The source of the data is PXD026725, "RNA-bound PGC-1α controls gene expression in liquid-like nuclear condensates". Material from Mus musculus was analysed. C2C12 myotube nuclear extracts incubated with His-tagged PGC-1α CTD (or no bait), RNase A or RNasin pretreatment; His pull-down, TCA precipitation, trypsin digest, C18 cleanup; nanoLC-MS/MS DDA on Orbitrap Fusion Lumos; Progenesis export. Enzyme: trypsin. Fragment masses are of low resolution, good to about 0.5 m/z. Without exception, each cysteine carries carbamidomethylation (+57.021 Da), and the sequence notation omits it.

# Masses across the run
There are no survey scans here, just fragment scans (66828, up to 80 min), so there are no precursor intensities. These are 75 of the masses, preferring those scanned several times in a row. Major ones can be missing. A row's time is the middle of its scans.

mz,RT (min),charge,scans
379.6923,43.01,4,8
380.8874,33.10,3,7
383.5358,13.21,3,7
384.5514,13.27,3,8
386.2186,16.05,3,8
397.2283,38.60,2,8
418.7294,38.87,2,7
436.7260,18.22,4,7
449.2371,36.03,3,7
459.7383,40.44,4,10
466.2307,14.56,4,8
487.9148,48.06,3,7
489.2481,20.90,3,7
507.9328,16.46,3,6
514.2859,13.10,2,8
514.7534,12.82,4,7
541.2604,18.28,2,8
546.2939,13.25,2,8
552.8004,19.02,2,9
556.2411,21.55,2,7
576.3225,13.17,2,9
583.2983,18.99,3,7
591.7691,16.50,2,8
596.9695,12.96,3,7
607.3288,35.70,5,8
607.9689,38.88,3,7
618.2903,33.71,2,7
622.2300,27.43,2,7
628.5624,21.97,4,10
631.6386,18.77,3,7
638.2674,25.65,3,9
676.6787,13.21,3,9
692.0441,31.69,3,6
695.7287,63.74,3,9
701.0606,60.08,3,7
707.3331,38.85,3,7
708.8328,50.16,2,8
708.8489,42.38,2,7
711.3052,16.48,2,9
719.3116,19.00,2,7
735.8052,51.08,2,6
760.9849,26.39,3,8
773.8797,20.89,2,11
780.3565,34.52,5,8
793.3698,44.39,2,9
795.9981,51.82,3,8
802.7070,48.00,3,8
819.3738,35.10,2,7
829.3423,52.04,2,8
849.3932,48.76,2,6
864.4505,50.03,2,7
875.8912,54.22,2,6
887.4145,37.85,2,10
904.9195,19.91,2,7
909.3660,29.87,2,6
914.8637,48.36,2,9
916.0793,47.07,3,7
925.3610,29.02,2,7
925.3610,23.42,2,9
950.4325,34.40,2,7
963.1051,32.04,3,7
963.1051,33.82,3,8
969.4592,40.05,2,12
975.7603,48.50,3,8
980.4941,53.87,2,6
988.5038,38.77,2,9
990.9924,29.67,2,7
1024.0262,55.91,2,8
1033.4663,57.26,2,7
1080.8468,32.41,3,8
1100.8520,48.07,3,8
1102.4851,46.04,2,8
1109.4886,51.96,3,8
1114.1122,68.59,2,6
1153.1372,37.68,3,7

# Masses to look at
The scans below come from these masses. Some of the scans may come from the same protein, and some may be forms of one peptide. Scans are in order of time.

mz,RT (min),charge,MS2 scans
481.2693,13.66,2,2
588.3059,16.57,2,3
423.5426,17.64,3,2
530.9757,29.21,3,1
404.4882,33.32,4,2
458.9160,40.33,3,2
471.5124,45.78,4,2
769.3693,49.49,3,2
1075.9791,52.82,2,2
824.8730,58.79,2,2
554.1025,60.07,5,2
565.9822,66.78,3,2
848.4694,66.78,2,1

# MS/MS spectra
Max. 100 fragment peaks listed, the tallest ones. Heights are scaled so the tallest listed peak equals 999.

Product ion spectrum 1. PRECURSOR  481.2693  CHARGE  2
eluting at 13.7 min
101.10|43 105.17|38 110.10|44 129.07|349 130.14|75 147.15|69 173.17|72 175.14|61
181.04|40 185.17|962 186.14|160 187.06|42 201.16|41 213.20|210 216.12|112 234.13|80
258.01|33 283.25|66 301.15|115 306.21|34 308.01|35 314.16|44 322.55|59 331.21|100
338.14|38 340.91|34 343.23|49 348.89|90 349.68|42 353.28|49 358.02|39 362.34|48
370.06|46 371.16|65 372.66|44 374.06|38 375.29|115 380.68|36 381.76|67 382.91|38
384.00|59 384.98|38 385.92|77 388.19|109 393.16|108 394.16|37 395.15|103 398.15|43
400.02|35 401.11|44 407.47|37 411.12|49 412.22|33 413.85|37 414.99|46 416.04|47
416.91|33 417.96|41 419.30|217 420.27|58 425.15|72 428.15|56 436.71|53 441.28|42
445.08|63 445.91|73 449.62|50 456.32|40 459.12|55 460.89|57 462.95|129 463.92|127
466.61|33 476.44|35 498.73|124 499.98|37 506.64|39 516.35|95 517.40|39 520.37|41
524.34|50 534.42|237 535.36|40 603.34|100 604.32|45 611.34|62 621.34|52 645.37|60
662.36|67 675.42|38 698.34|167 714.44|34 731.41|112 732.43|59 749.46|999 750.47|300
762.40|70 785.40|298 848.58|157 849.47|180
Match: LVSQDGKSK
Certainty: 99%
Lower-ranked matches: n/a
Assignments:
129.07  y1-H2O
147.15  y1
185.17  a2
213.20  b2
216.12  y2-H2O
234.13  y2
362.34  y3
375.29  y7 2+
419.30  y4
420.27  y4 13C
516.35  y5-H2O
534.42  y5
535.36  y5 13C
645.37  y6-NH3
662.36  y6
731.41  y7-H2O
749.46  y7
750.47  y7 13C
848.58  y8

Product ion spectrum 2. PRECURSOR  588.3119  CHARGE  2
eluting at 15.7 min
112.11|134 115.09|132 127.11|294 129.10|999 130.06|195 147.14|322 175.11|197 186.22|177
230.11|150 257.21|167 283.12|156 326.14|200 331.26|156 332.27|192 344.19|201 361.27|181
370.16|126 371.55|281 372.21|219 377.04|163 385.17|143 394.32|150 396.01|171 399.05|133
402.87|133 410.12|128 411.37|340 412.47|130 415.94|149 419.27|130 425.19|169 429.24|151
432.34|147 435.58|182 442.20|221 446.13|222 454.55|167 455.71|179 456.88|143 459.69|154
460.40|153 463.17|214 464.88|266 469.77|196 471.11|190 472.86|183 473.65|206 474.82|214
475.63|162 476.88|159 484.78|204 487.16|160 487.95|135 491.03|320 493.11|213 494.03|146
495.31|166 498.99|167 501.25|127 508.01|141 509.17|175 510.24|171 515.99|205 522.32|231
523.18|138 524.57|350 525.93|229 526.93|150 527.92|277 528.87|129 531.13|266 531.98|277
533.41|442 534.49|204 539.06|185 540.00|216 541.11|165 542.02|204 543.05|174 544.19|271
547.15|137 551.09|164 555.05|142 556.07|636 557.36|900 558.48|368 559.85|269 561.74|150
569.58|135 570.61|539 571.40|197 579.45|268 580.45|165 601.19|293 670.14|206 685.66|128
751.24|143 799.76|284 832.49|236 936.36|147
Match: GGGGDFKPQGKK
Certainty: 99%
Lower-ranked matches: n/a
Assignments:
115.09  b2
129.10  y1-H2O
147.14  y1
257.21  y2-H2O
326.14  b5-H2O
332.27  y3
344.19  b5
460.40  y4
491.03  b6
557.36  y5
558.48  y5 13C
579.45  precursor-H2O 2+
832.49  y7

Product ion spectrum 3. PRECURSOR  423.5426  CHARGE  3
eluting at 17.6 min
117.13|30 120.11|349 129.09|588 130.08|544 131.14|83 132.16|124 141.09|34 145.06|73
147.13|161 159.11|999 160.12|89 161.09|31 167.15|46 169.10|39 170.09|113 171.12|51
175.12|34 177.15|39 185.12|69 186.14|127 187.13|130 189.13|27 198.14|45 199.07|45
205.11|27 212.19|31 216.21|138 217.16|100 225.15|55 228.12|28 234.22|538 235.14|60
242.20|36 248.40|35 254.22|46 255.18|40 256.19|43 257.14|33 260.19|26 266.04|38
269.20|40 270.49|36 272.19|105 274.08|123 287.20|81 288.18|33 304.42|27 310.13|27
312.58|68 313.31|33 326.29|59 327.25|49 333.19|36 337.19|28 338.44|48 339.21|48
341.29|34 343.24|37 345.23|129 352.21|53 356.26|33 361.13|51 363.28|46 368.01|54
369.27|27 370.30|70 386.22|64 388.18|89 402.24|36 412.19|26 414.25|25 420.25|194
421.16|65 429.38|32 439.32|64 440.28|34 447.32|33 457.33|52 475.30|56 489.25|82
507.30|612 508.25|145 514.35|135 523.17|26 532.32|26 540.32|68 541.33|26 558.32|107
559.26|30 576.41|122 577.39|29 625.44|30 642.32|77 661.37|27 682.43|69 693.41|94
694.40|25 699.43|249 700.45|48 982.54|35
Match: TGKTSTWSGESK
Certainty: 99%
Lower-ranked matches: n/a
Assignments:
129.09  y1-H2O
141.09  b2-H2O
147.13  y1
216.21  y2-H2O
234.22  y2
269.20  b3-H2O
287.20  b3
345.23  y3-H2O
363.28  y3
370.30  b4-H2O
388.18  b4
402.24  y4-H2O
420.25  y4
421.16  y4 13C
457.33  b5-H2O
475.30  b5
489.25  y5-H2O
507.30  y5
508.25  y5 13C
558.32  b6-H2O
559.26  b6-H2O 13C
576.41  b6
577.39  b6 13C
693.41  y6
694.40  y6 13C
982.54  y9

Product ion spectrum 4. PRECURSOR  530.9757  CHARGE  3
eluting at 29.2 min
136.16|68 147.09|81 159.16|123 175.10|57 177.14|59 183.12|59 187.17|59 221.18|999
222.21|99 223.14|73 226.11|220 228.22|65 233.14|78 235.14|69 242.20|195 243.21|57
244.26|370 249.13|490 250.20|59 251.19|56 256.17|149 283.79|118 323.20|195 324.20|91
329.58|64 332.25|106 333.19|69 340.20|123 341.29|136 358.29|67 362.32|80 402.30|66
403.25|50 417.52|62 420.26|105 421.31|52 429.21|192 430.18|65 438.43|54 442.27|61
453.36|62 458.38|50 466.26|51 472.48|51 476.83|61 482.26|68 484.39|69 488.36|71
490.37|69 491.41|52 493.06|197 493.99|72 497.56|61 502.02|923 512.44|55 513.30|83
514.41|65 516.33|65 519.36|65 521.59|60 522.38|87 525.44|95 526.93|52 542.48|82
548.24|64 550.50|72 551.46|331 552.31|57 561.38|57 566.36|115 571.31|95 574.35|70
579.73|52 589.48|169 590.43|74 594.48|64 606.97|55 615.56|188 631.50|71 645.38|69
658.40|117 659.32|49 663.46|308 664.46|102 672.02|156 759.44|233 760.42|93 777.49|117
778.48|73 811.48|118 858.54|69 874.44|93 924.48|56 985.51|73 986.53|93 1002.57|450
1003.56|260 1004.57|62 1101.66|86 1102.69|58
Match: TFIKVPQNPHGKPK
Certainty: 99%
Lower-ranked matches: n/a
Assignments:
147.09  y1
221.18  a2
226.11  y2-H2O
244.26  y2
249.13  b2
283.79  y5 2+
332.25  y6 2+
362.32  b3
429.21  y4
430.18  y4 13C
453.36  y8 2+
490.37  b4
502.02  y9 2+
513.30  b9 2+
551.46  y10 2+
566.36  y5
571.31  b5-H2O
589.48  b5
590.43  b5 13C
615.56  y11 2+
645.38  y6-H2O
663.46  y6
664.46  y6 13C
672.02  y12 2+
777.49  y7
778.48  y7 13C
1002.57  y9
1003.56  y9 13C
1101.66  y10
1102.69  y10 13C

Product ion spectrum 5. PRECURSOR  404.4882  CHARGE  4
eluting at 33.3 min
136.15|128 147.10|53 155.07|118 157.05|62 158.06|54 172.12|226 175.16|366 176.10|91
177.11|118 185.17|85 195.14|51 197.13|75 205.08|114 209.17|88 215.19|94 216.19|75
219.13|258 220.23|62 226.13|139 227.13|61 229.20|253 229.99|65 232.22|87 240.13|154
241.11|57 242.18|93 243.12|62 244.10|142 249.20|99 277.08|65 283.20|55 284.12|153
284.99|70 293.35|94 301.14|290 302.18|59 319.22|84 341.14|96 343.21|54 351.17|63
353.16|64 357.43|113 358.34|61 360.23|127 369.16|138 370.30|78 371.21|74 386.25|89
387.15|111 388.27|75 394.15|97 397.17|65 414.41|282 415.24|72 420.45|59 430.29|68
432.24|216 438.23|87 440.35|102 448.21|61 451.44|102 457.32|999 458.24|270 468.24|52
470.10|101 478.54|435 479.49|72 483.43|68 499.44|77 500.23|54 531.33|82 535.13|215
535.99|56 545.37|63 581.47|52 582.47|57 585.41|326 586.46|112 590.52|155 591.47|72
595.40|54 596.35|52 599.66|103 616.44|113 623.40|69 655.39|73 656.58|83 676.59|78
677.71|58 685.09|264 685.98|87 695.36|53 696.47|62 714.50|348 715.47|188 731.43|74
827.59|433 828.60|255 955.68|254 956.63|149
Match: VFGNEIKLEKPKGR
Certainty: 99%
Lower-ranked matches: n/a
Assignments:
175.16  y1
215.19  y2-NH3
219.13  a2
229.20  b2-H2O or y4 2+
232.22  y2
293.35  y5 2+
343.21  y3-NH3
360.23  y3
414.41  y7 2+
440.35  y4-NH3
451.44  b8 2+
457.32  y4
458.24  y4 13C
478.54  y8 2+
535.13  y9 2+
585.41  y5
586.46  y5 13C
599.66  y10 2+
656.58  y11 2+
685.09  y12 2+
696.47  y6-H2O
714.50  y6
715.47  y6 13C
827.59  y7
828.60  y7 13C
955.68  y8
956.63  y8 13C

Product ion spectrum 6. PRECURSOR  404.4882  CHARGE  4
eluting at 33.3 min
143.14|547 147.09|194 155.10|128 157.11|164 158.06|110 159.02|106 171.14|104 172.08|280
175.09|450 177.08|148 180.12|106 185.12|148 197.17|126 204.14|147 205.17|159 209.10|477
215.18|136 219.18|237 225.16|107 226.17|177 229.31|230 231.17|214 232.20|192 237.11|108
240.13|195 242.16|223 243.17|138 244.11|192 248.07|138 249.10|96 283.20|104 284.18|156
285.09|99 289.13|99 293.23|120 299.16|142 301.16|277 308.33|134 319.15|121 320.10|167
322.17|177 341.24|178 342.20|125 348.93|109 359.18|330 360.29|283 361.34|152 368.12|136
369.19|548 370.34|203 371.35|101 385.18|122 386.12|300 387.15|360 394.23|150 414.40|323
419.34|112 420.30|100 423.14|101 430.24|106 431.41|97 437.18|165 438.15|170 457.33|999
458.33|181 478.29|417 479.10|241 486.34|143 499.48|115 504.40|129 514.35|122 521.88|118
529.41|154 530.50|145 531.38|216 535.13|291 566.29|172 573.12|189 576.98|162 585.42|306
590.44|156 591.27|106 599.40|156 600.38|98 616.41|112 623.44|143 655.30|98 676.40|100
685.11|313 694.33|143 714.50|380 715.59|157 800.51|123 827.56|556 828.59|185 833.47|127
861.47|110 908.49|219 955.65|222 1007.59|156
The same precursor as scan 5 and at about the same time. The peaks in common include scan 5's y6, y7, y7 2+, y8, y8 2+, y9 2+, y10 2+ and y12 2+.
Match: VFGNEIKLEKPKGR
Certainty: 99%
Lower-ranked matches: n/a
Assignments:
157.11  y1-H2O
175.09  y1
215.18  y2-NH3
219.18  a2
232.20  y2
360.29  y3
387.15  b10 3+
414.40  y7 2+
457.33  y4
458.33  y4 13C
478.29  y8 2+
535.13  y9 2+
585.42  y5
599.40  y10 2+
685.11  y12 2+
714.50  y6
715.59  y6 13C
827.56  y7
828.59  y7 13C
955.65  y8

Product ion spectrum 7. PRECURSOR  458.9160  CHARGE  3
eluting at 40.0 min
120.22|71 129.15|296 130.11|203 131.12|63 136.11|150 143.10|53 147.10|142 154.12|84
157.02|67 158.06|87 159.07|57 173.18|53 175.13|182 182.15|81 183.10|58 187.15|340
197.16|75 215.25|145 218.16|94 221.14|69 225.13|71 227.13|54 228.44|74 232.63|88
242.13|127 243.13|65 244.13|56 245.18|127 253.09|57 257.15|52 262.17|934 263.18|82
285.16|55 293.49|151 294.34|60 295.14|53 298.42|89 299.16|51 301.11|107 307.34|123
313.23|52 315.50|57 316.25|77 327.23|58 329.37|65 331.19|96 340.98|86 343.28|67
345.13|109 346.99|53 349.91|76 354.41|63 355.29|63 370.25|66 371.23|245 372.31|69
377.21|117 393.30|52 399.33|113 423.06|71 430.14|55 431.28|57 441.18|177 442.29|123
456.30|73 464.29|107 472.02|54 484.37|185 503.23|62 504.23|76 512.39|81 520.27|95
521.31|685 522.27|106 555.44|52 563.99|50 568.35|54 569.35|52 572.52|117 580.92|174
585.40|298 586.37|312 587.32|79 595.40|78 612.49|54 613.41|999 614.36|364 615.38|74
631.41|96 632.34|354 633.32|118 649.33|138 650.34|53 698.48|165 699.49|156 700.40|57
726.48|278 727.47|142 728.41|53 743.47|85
Match: TIRLELQGSN(deam)SR
Certainty: 99%
Lower-ranked matches: n/a
Assignments:
175.13  y1
187.15  a2
197.16  b2-H2O
215.25  b2
232.63  y4 2+
245.18  y2-NH3
262.17  y2
307.34  b5 2+
343.28  a3
371.23  b3
372.31  b3 13C
377.21  y3
464.29  y4
484.37  b4
521.31  y5
522.27  y5 13C
580.92  y10 2+
585.40  a5
595.40  b5-H2O
613.41  b5
614.36  b5 13C
632.34  y6-NH3
633.32  y6-NH3 13C
649.33  y6
650.34  y6 13C
726.48  b6
727.47  b6 13C

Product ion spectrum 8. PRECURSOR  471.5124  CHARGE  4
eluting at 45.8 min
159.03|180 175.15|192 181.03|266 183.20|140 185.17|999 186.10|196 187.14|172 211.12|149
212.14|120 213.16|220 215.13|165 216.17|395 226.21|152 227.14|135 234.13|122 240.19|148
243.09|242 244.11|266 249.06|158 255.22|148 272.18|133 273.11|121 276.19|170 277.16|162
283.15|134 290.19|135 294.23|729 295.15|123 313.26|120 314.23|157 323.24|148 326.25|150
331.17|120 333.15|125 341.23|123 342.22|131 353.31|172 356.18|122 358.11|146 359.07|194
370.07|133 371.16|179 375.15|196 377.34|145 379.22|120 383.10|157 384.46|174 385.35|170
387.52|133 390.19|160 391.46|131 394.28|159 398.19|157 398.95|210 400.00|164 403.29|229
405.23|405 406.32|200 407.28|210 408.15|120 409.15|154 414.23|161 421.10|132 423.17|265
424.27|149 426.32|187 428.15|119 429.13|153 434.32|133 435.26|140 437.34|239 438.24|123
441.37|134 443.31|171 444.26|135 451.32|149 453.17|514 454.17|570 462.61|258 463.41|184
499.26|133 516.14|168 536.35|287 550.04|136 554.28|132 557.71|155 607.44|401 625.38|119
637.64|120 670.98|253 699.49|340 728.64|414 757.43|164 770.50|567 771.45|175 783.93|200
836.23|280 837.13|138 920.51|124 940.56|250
Match: LVSQDGKSKGIAYIEFK
Certainty: 99%
Lower-ranked matches: n/a
Assignments:
185.17  a2
213.16  b2
276.19  y2-H2O
294.23  y2
405.23  y3-H2O
423.17  y3
536.35  y4
670.98  y12 2+
699.49  y5
728.64  y13 2+
770.50  y6
771.45  y6 13C
836.23  y15 2+
940.56  y8

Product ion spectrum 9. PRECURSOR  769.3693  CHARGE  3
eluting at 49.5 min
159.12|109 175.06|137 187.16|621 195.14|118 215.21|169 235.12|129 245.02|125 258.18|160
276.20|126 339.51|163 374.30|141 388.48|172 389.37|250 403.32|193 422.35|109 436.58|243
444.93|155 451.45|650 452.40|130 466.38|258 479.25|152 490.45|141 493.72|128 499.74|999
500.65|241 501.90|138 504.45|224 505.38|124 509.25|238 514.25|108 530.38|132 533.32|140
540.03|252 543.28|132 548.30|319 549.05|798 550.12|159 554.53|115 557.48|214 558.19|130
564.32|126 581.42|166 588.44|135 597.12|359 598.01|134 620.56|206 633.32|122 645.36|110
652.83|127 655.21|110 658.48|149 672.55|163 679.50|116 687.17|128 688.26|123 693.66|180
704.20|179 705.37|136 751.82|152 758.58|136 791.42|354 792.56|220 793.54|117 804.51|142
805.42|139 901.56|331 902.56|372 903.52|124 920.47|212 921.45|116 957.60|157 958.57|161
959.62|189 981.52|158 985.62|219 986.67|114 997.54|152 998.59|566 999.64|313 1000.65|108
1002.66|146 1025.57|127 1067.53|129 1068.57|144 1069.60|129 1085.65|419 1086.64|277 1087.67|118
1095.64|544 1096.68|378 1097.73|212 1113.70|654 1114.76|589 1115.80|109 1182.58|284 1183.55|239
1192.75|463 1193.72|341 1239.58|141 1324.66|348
Match: TGTNRKFGYVDFESAEDLEK
Certainty: 99%
Lower-ranked matches: n/a
Assignments:
159.12  b2
258.18  y2-H2O
276.20  y2
374.30  b4
389.37  y3
403.32  b7 2+
504.45  y4
530.38  b5
620.56  b11 2+
633.32  y5
658.48  b6
704.20  y6
758.58  b13 2+
791.42  y7
792.56  y7 13C
920.47  y8
921.45  y8 13C
959.62  b17 2+
1025.57  b9
1067.53  y9
1182.58  y10
1183.55  y10 13C
1239.58  b11

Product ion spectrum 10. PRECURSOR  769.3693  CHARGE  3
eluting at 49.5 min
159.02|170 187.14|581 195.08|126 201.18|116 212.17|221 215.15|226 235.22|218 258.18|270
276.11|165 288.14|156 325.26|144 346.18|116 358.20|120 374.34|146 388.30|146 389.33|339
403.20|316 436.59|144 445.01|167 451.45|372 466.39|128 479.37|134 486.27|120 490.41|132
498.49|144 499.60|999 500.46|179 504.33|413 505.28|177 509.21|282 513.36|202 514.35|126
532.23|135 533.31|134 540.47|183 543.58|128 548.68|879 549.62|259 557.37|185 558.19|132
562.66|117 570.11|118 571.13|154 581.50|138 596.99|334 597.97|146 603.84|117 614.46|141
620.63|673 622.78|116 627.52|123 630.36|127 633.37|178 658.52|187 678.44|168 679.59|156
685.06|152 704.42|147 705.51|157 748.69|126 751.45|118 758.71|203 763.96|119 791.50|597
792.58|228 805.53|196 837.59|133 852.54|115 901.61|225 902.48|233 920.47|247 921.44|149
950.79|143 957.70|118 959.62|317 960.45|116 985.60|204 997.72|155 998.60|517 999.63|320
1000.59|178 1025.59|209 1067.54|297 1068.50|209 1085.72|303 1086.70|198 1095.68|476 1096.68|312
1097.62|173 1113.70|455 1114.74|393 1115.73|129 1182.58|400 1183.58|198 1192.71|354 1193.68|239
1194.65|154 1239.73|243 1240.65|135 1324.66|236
Same precursor as scan 9 and at about the same time. Shared peaks include scan 9's y3, y4, y5, y6, y7, y8, y9 and y10.
Match: TGTNRKFGYVDFESAEDLEK
Certainty: 99%
Lower-ranked matches: n/a
Assignments:
258.18  y2-H2O
276.11  y2
389.33  y3
403.20  b7 2+
486.27  y4-H2O
504.33  y4
505.28  y4 13C
513.36  b9 2+ or b5-NH3
620.63  b11 2+
633.37  y5
658.52  b6
685.06  b12-H2O 2+
704.42  y6
751.45  y13 2+
758.71  b13 2+
791.50  y7
792.58  y7 13C
805.53  b7
837.59  b15 2+
920.47  y8
921.44  y8 13C
959.62  b17 2+
1025.59  b9
1067.54  y9
1068.50  y9 13C
1182.58  y10
1183.58  y10 13C
1239.73  b11
1240.65  b11 13C

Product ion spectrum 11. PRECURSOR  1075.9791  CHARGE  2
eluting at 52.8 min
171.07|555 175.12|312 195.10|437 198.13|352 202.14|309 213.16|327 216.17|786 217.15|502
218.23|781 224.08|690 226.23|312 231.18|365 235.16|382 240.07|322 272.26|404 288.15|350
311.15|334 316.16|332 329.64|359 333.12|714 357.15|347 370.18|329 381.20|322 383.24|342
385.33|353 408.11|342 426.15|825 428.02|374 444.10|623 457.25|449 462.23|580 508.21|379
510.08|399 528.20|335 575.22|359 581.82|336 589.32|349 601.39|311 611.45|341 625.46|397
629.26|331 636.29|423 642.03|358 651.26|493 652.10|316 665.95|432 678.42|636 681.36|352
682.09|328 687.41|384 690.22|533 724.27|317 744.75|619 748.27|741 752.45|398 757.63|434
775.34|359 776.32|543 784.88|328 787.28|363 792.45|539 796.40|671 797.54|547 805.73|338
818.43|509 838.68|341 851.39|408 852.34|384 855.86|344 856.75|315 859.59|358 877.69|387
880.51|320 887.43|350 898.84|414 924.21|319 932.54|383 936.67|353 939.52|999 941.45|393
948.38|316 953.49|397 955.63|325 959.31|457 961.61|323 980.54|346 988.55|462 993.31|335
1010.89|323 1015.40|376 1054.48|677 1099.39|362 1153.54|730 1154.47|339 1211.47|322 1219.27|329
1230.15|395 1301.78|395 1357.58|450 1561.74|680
Match: ETGSSKGFGFVDFNSEEDAK
Certainty: 99%
Lower-ranked matches: n/a
Assignments:
213.16  b2-H2O
218.23  y2
231.18  b2
288.15  b3
333.12  y3
357.15  b4-H2O
462.23  y4 or b5
678.42  y6
792.45  y7
851.39  b9
932.54  y17 2+
939.52  y8
1054.48  y9
1153.54  y10
1154.47  y10 13C
1357.58  y12
1561.74  y14

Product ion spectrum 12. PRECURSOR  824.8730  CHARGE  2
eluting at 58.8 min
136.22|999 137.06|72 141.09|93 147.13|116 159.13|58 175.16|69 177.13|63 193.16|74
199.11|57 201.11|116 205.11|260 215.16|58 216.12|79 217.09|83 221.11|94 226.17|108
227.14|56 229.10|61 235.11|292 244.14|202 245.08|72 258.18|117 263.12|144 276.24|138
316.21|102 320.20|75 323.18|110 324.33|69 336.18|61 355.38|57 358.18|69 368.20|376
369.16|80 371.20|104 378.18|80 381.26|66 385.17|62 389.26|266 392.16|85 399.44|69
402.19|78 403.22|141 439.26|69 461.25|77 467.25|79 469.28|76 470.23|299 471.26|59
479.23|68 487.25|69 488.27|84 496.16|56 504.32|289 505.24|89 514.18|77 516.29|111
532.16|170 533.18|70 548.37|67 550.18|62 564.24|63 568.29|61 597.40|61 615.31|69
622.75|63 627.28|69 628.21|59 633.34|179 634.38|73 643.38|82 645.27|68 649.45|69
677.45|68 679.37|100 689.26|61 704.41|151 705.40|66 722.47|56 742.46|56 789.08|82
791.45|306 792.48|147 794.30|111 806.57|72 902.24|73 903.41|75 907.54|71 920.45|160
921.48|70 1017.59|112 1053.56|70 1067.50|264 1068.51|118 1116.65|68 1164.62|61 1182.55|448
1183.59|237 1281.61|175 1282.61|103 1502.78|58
Relative to scan 9, this peptide measures about 657.35 Da lighter. Recurring here: that scan's y3, y4, y5, y6, y7, y8, y9 and y10. Moved by the same mass: scan 9's b9 to 368.20 (b3 here).
Match: FGYVDFESAEDLEK
Certainty: 99%
Lower-ranked matches: n/a
Assignments:
136.22  imm. Y
147.13  y1
177.13  a2
205.11  b2
258.18  y2-H2O
276.24  y2
368.20  b3
369.16  b3 13C
371.20  y3-H2O
389.26  y3
439.26  a4
467.25  b4
487.25  y4-NH3
504.32  y4
505.24  y4 13C
564.24  b5-H2O
615.31  y5-H2O
633.34  y5
634.38  y5 13C
704.41  y6
705.40  y6 13C
791.45  y7
792.48  y7 13C
903.41  y8-NH3
920.45  y8
921.48  y8 13C
1067.50  y9
1068.51  y9 13C
1164.62  y10-H2O
1182.55  y10
1183.59  y10 13C
1281.61  y11
1282.61  y11 13C
1502.78  b13

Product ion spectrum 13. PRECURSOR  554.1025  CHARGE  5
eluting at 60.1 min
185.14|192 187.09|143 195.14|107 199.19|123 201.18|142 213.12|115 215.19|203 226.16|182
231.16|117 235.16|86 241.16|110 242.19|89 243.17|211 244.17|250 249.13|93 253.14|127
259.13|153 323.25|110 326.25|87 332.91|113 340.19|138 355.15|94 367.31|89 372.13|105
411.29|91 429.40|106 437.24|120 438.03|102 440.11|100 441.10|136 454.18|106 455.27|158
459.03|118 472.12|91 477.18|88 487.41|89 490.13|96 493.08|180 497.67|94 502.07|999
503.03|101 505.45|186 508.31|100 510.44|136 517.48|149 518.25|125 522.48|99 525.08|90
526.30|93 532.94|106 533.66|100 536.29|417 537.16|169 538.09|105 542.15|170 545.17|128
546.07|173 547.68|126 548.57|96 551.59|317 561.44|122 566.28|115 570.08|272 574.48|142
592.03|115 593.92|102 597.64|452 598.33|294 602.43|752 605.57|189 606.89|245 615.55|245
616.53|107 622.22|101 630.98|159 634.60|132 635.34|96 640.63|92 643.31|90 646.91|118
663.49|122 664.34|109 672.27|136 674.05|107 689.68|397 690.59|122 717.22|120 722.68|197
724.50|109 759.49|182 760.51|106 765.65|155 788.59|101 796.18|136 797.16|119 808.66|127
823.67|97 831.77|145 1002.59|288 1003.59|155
Relative to scan 4, this peptide measures about 1175.57 Da heavier. Shared peaks include that scan's y2, y4, y5, y6, y9, y9 2+ and y10 2+.
Match: ETLEEVFEKATFIKVPQNPHGKPK
Certainty: 99%
Lower-ranked matches: n/a
Assignments:
231.16  b2
244.17  y2
429.40  y4
502.07  y9 2+
551.59  y10 2+
566.28  y5
597.64  y16 3+
602.43  b5
663.49  y6
689.68  y18 3+
796.18  y14 2+
831.77  y15 2+
1002.59  y9
1003.59  y9 13C

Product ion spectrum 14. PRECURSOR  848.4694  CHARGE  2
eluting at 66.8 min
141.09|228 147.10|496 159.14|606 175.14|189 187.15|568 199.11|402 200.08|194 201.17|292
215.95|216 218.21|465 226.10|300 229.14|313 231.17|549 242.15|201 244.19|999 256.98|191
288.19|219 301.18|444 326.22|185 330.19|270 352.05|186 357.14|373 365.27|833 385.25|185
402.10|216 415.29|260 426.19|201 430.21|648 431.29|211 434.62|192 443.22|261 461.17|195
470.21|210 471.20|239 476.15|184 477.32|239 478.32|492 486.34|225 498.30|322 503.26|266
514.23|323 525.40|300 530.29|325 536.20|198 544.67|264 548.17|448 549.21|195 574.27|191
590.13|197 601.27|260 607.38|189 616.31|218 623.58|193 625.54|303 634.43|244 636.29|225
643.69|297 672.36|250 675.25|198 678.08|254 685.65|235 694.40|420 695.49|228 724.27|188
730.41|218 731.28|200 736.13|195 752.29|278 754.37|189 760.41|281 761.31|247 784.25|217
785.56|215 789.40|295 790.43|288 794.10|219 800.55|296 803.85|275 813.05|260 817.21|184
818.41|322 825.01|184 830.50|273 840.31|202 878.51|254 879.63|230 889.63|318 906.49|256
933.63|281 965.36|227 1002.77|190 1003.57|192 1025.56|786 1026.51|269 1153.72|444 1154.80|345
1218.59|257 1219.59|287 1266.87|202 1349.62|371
Match: SVNELKFAISELFAK
Certainty: 99%
Lower-ranked matches: n/a
Assignments:
147.10  y1
159.14  a2
187.15  b2
201.17  y2-NH3
218.21  y2
301.18  b3
365.27  y3
430.21  b4
431.29  b4 13C
478.32  y4
607.38  y5
694.40  y6
695.49  y6 13C
818.41  b7
878.51  y8
889.63  b8
1025.56  y9
1026.51  y9 13C
1153.72  y10
1154.80  y10 13C
1218.59  b11
1266.87  y11

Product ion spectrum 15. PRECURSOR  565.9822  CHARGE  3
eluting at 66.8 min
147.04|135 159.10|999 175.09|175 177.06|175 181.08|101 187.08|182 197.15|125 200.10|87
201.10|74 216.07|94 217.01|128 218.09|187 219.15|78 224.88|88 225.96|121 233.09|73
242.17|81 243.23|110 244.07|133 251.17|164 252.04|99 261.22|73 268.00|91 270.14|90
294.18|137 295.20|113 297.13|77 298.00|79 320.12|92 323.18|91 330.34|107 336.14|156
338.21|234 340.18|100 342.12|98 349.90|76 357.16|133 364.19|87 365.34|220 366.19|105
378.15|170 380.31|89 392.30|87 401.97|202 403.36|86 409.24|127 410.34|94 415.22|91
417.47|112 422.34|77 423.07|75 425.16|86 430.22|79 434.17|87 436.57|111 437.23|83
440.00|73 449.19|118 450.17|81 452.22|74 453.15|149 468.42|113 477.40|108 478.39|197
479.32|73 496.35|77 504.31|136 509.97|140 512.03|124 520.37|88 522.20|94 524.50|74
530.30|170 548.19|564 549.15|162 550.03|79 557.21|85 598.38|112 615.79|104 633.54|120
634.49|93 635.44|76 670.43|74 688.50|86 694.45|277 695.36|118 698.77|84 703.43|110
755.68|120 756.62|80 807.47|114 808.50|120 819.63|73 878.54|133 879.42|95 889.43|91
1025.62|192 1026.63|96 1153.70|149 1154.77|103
Same neutral mass as scan 14, at another charge and at about the same time. Recurring here: scan 14's y1, y2, y3, y4, y6, y8, y9 and y10.
Match: SVNELKFAISELFAK
Certainty: 99%
Lower-ranked matches: n/a
Assignments:
147.04  y1
159.10  a2
187.08  b2
218.09  y2
365.34  y3
423.07  y11 3+
430.22  b4
440.00  y8 2+
478.39  y4
479.32  y4 13C
694.45  y6
695.36  y6 13C
698.77  y12 2+
755.68  y13 2+
807.47  y7
878.54  y8
879.42  y8 13C
889.43  b8
1025.62  y9
1026.63  y9 13C
1153.70  y10
1154.77  y10 13C

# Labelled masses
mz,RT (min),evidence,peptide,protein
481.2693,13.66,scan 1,LVSQDGKSK,Ncl
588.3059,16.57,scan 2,GGGGDFKPQGKK,Ncl
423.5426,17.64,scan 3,TGKTSTWSGESK,Ncl
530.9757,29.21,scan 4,TFIKVPQNPHGKPK,Ncl
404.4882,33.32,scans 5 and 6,VFGNEIKLEKPKGR,Ncl
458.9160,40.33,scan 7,TIRLELQGSN(deam)SR,Ncl
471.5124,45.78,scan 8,LVSQDGKSKGIAYIEFK,Ncl
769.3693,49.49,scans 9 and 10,TGTNRKFGYVDFESAEDLEK,Ncl
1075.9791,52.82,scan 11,ETGSSKGFGFVDFNSEEDAK,Ncl
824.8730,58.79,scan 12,FGYVDFESAEDLEK,Ncl
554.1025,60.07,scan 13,ETLEEVFEKATFIKVPQNPHGKPK,Ncl
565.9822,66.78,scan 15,SVNELKFAISELFAK,Ncl
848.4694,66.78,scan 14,SVNELKFAISELFAK,Ncl

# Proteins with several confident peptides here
- Scans 1, 2, 3, 4, 5, 6, 7, 8, 9, 10, 11, 12, 13, 14 and 15: 12 peptides of Nucleolin (Ncl, P09405). These scans cover residues 321-335, 345-364, 373-386, 423-439, 476-487, 501-524, 553-564, 602-621 and 692-703 of its 707 residues.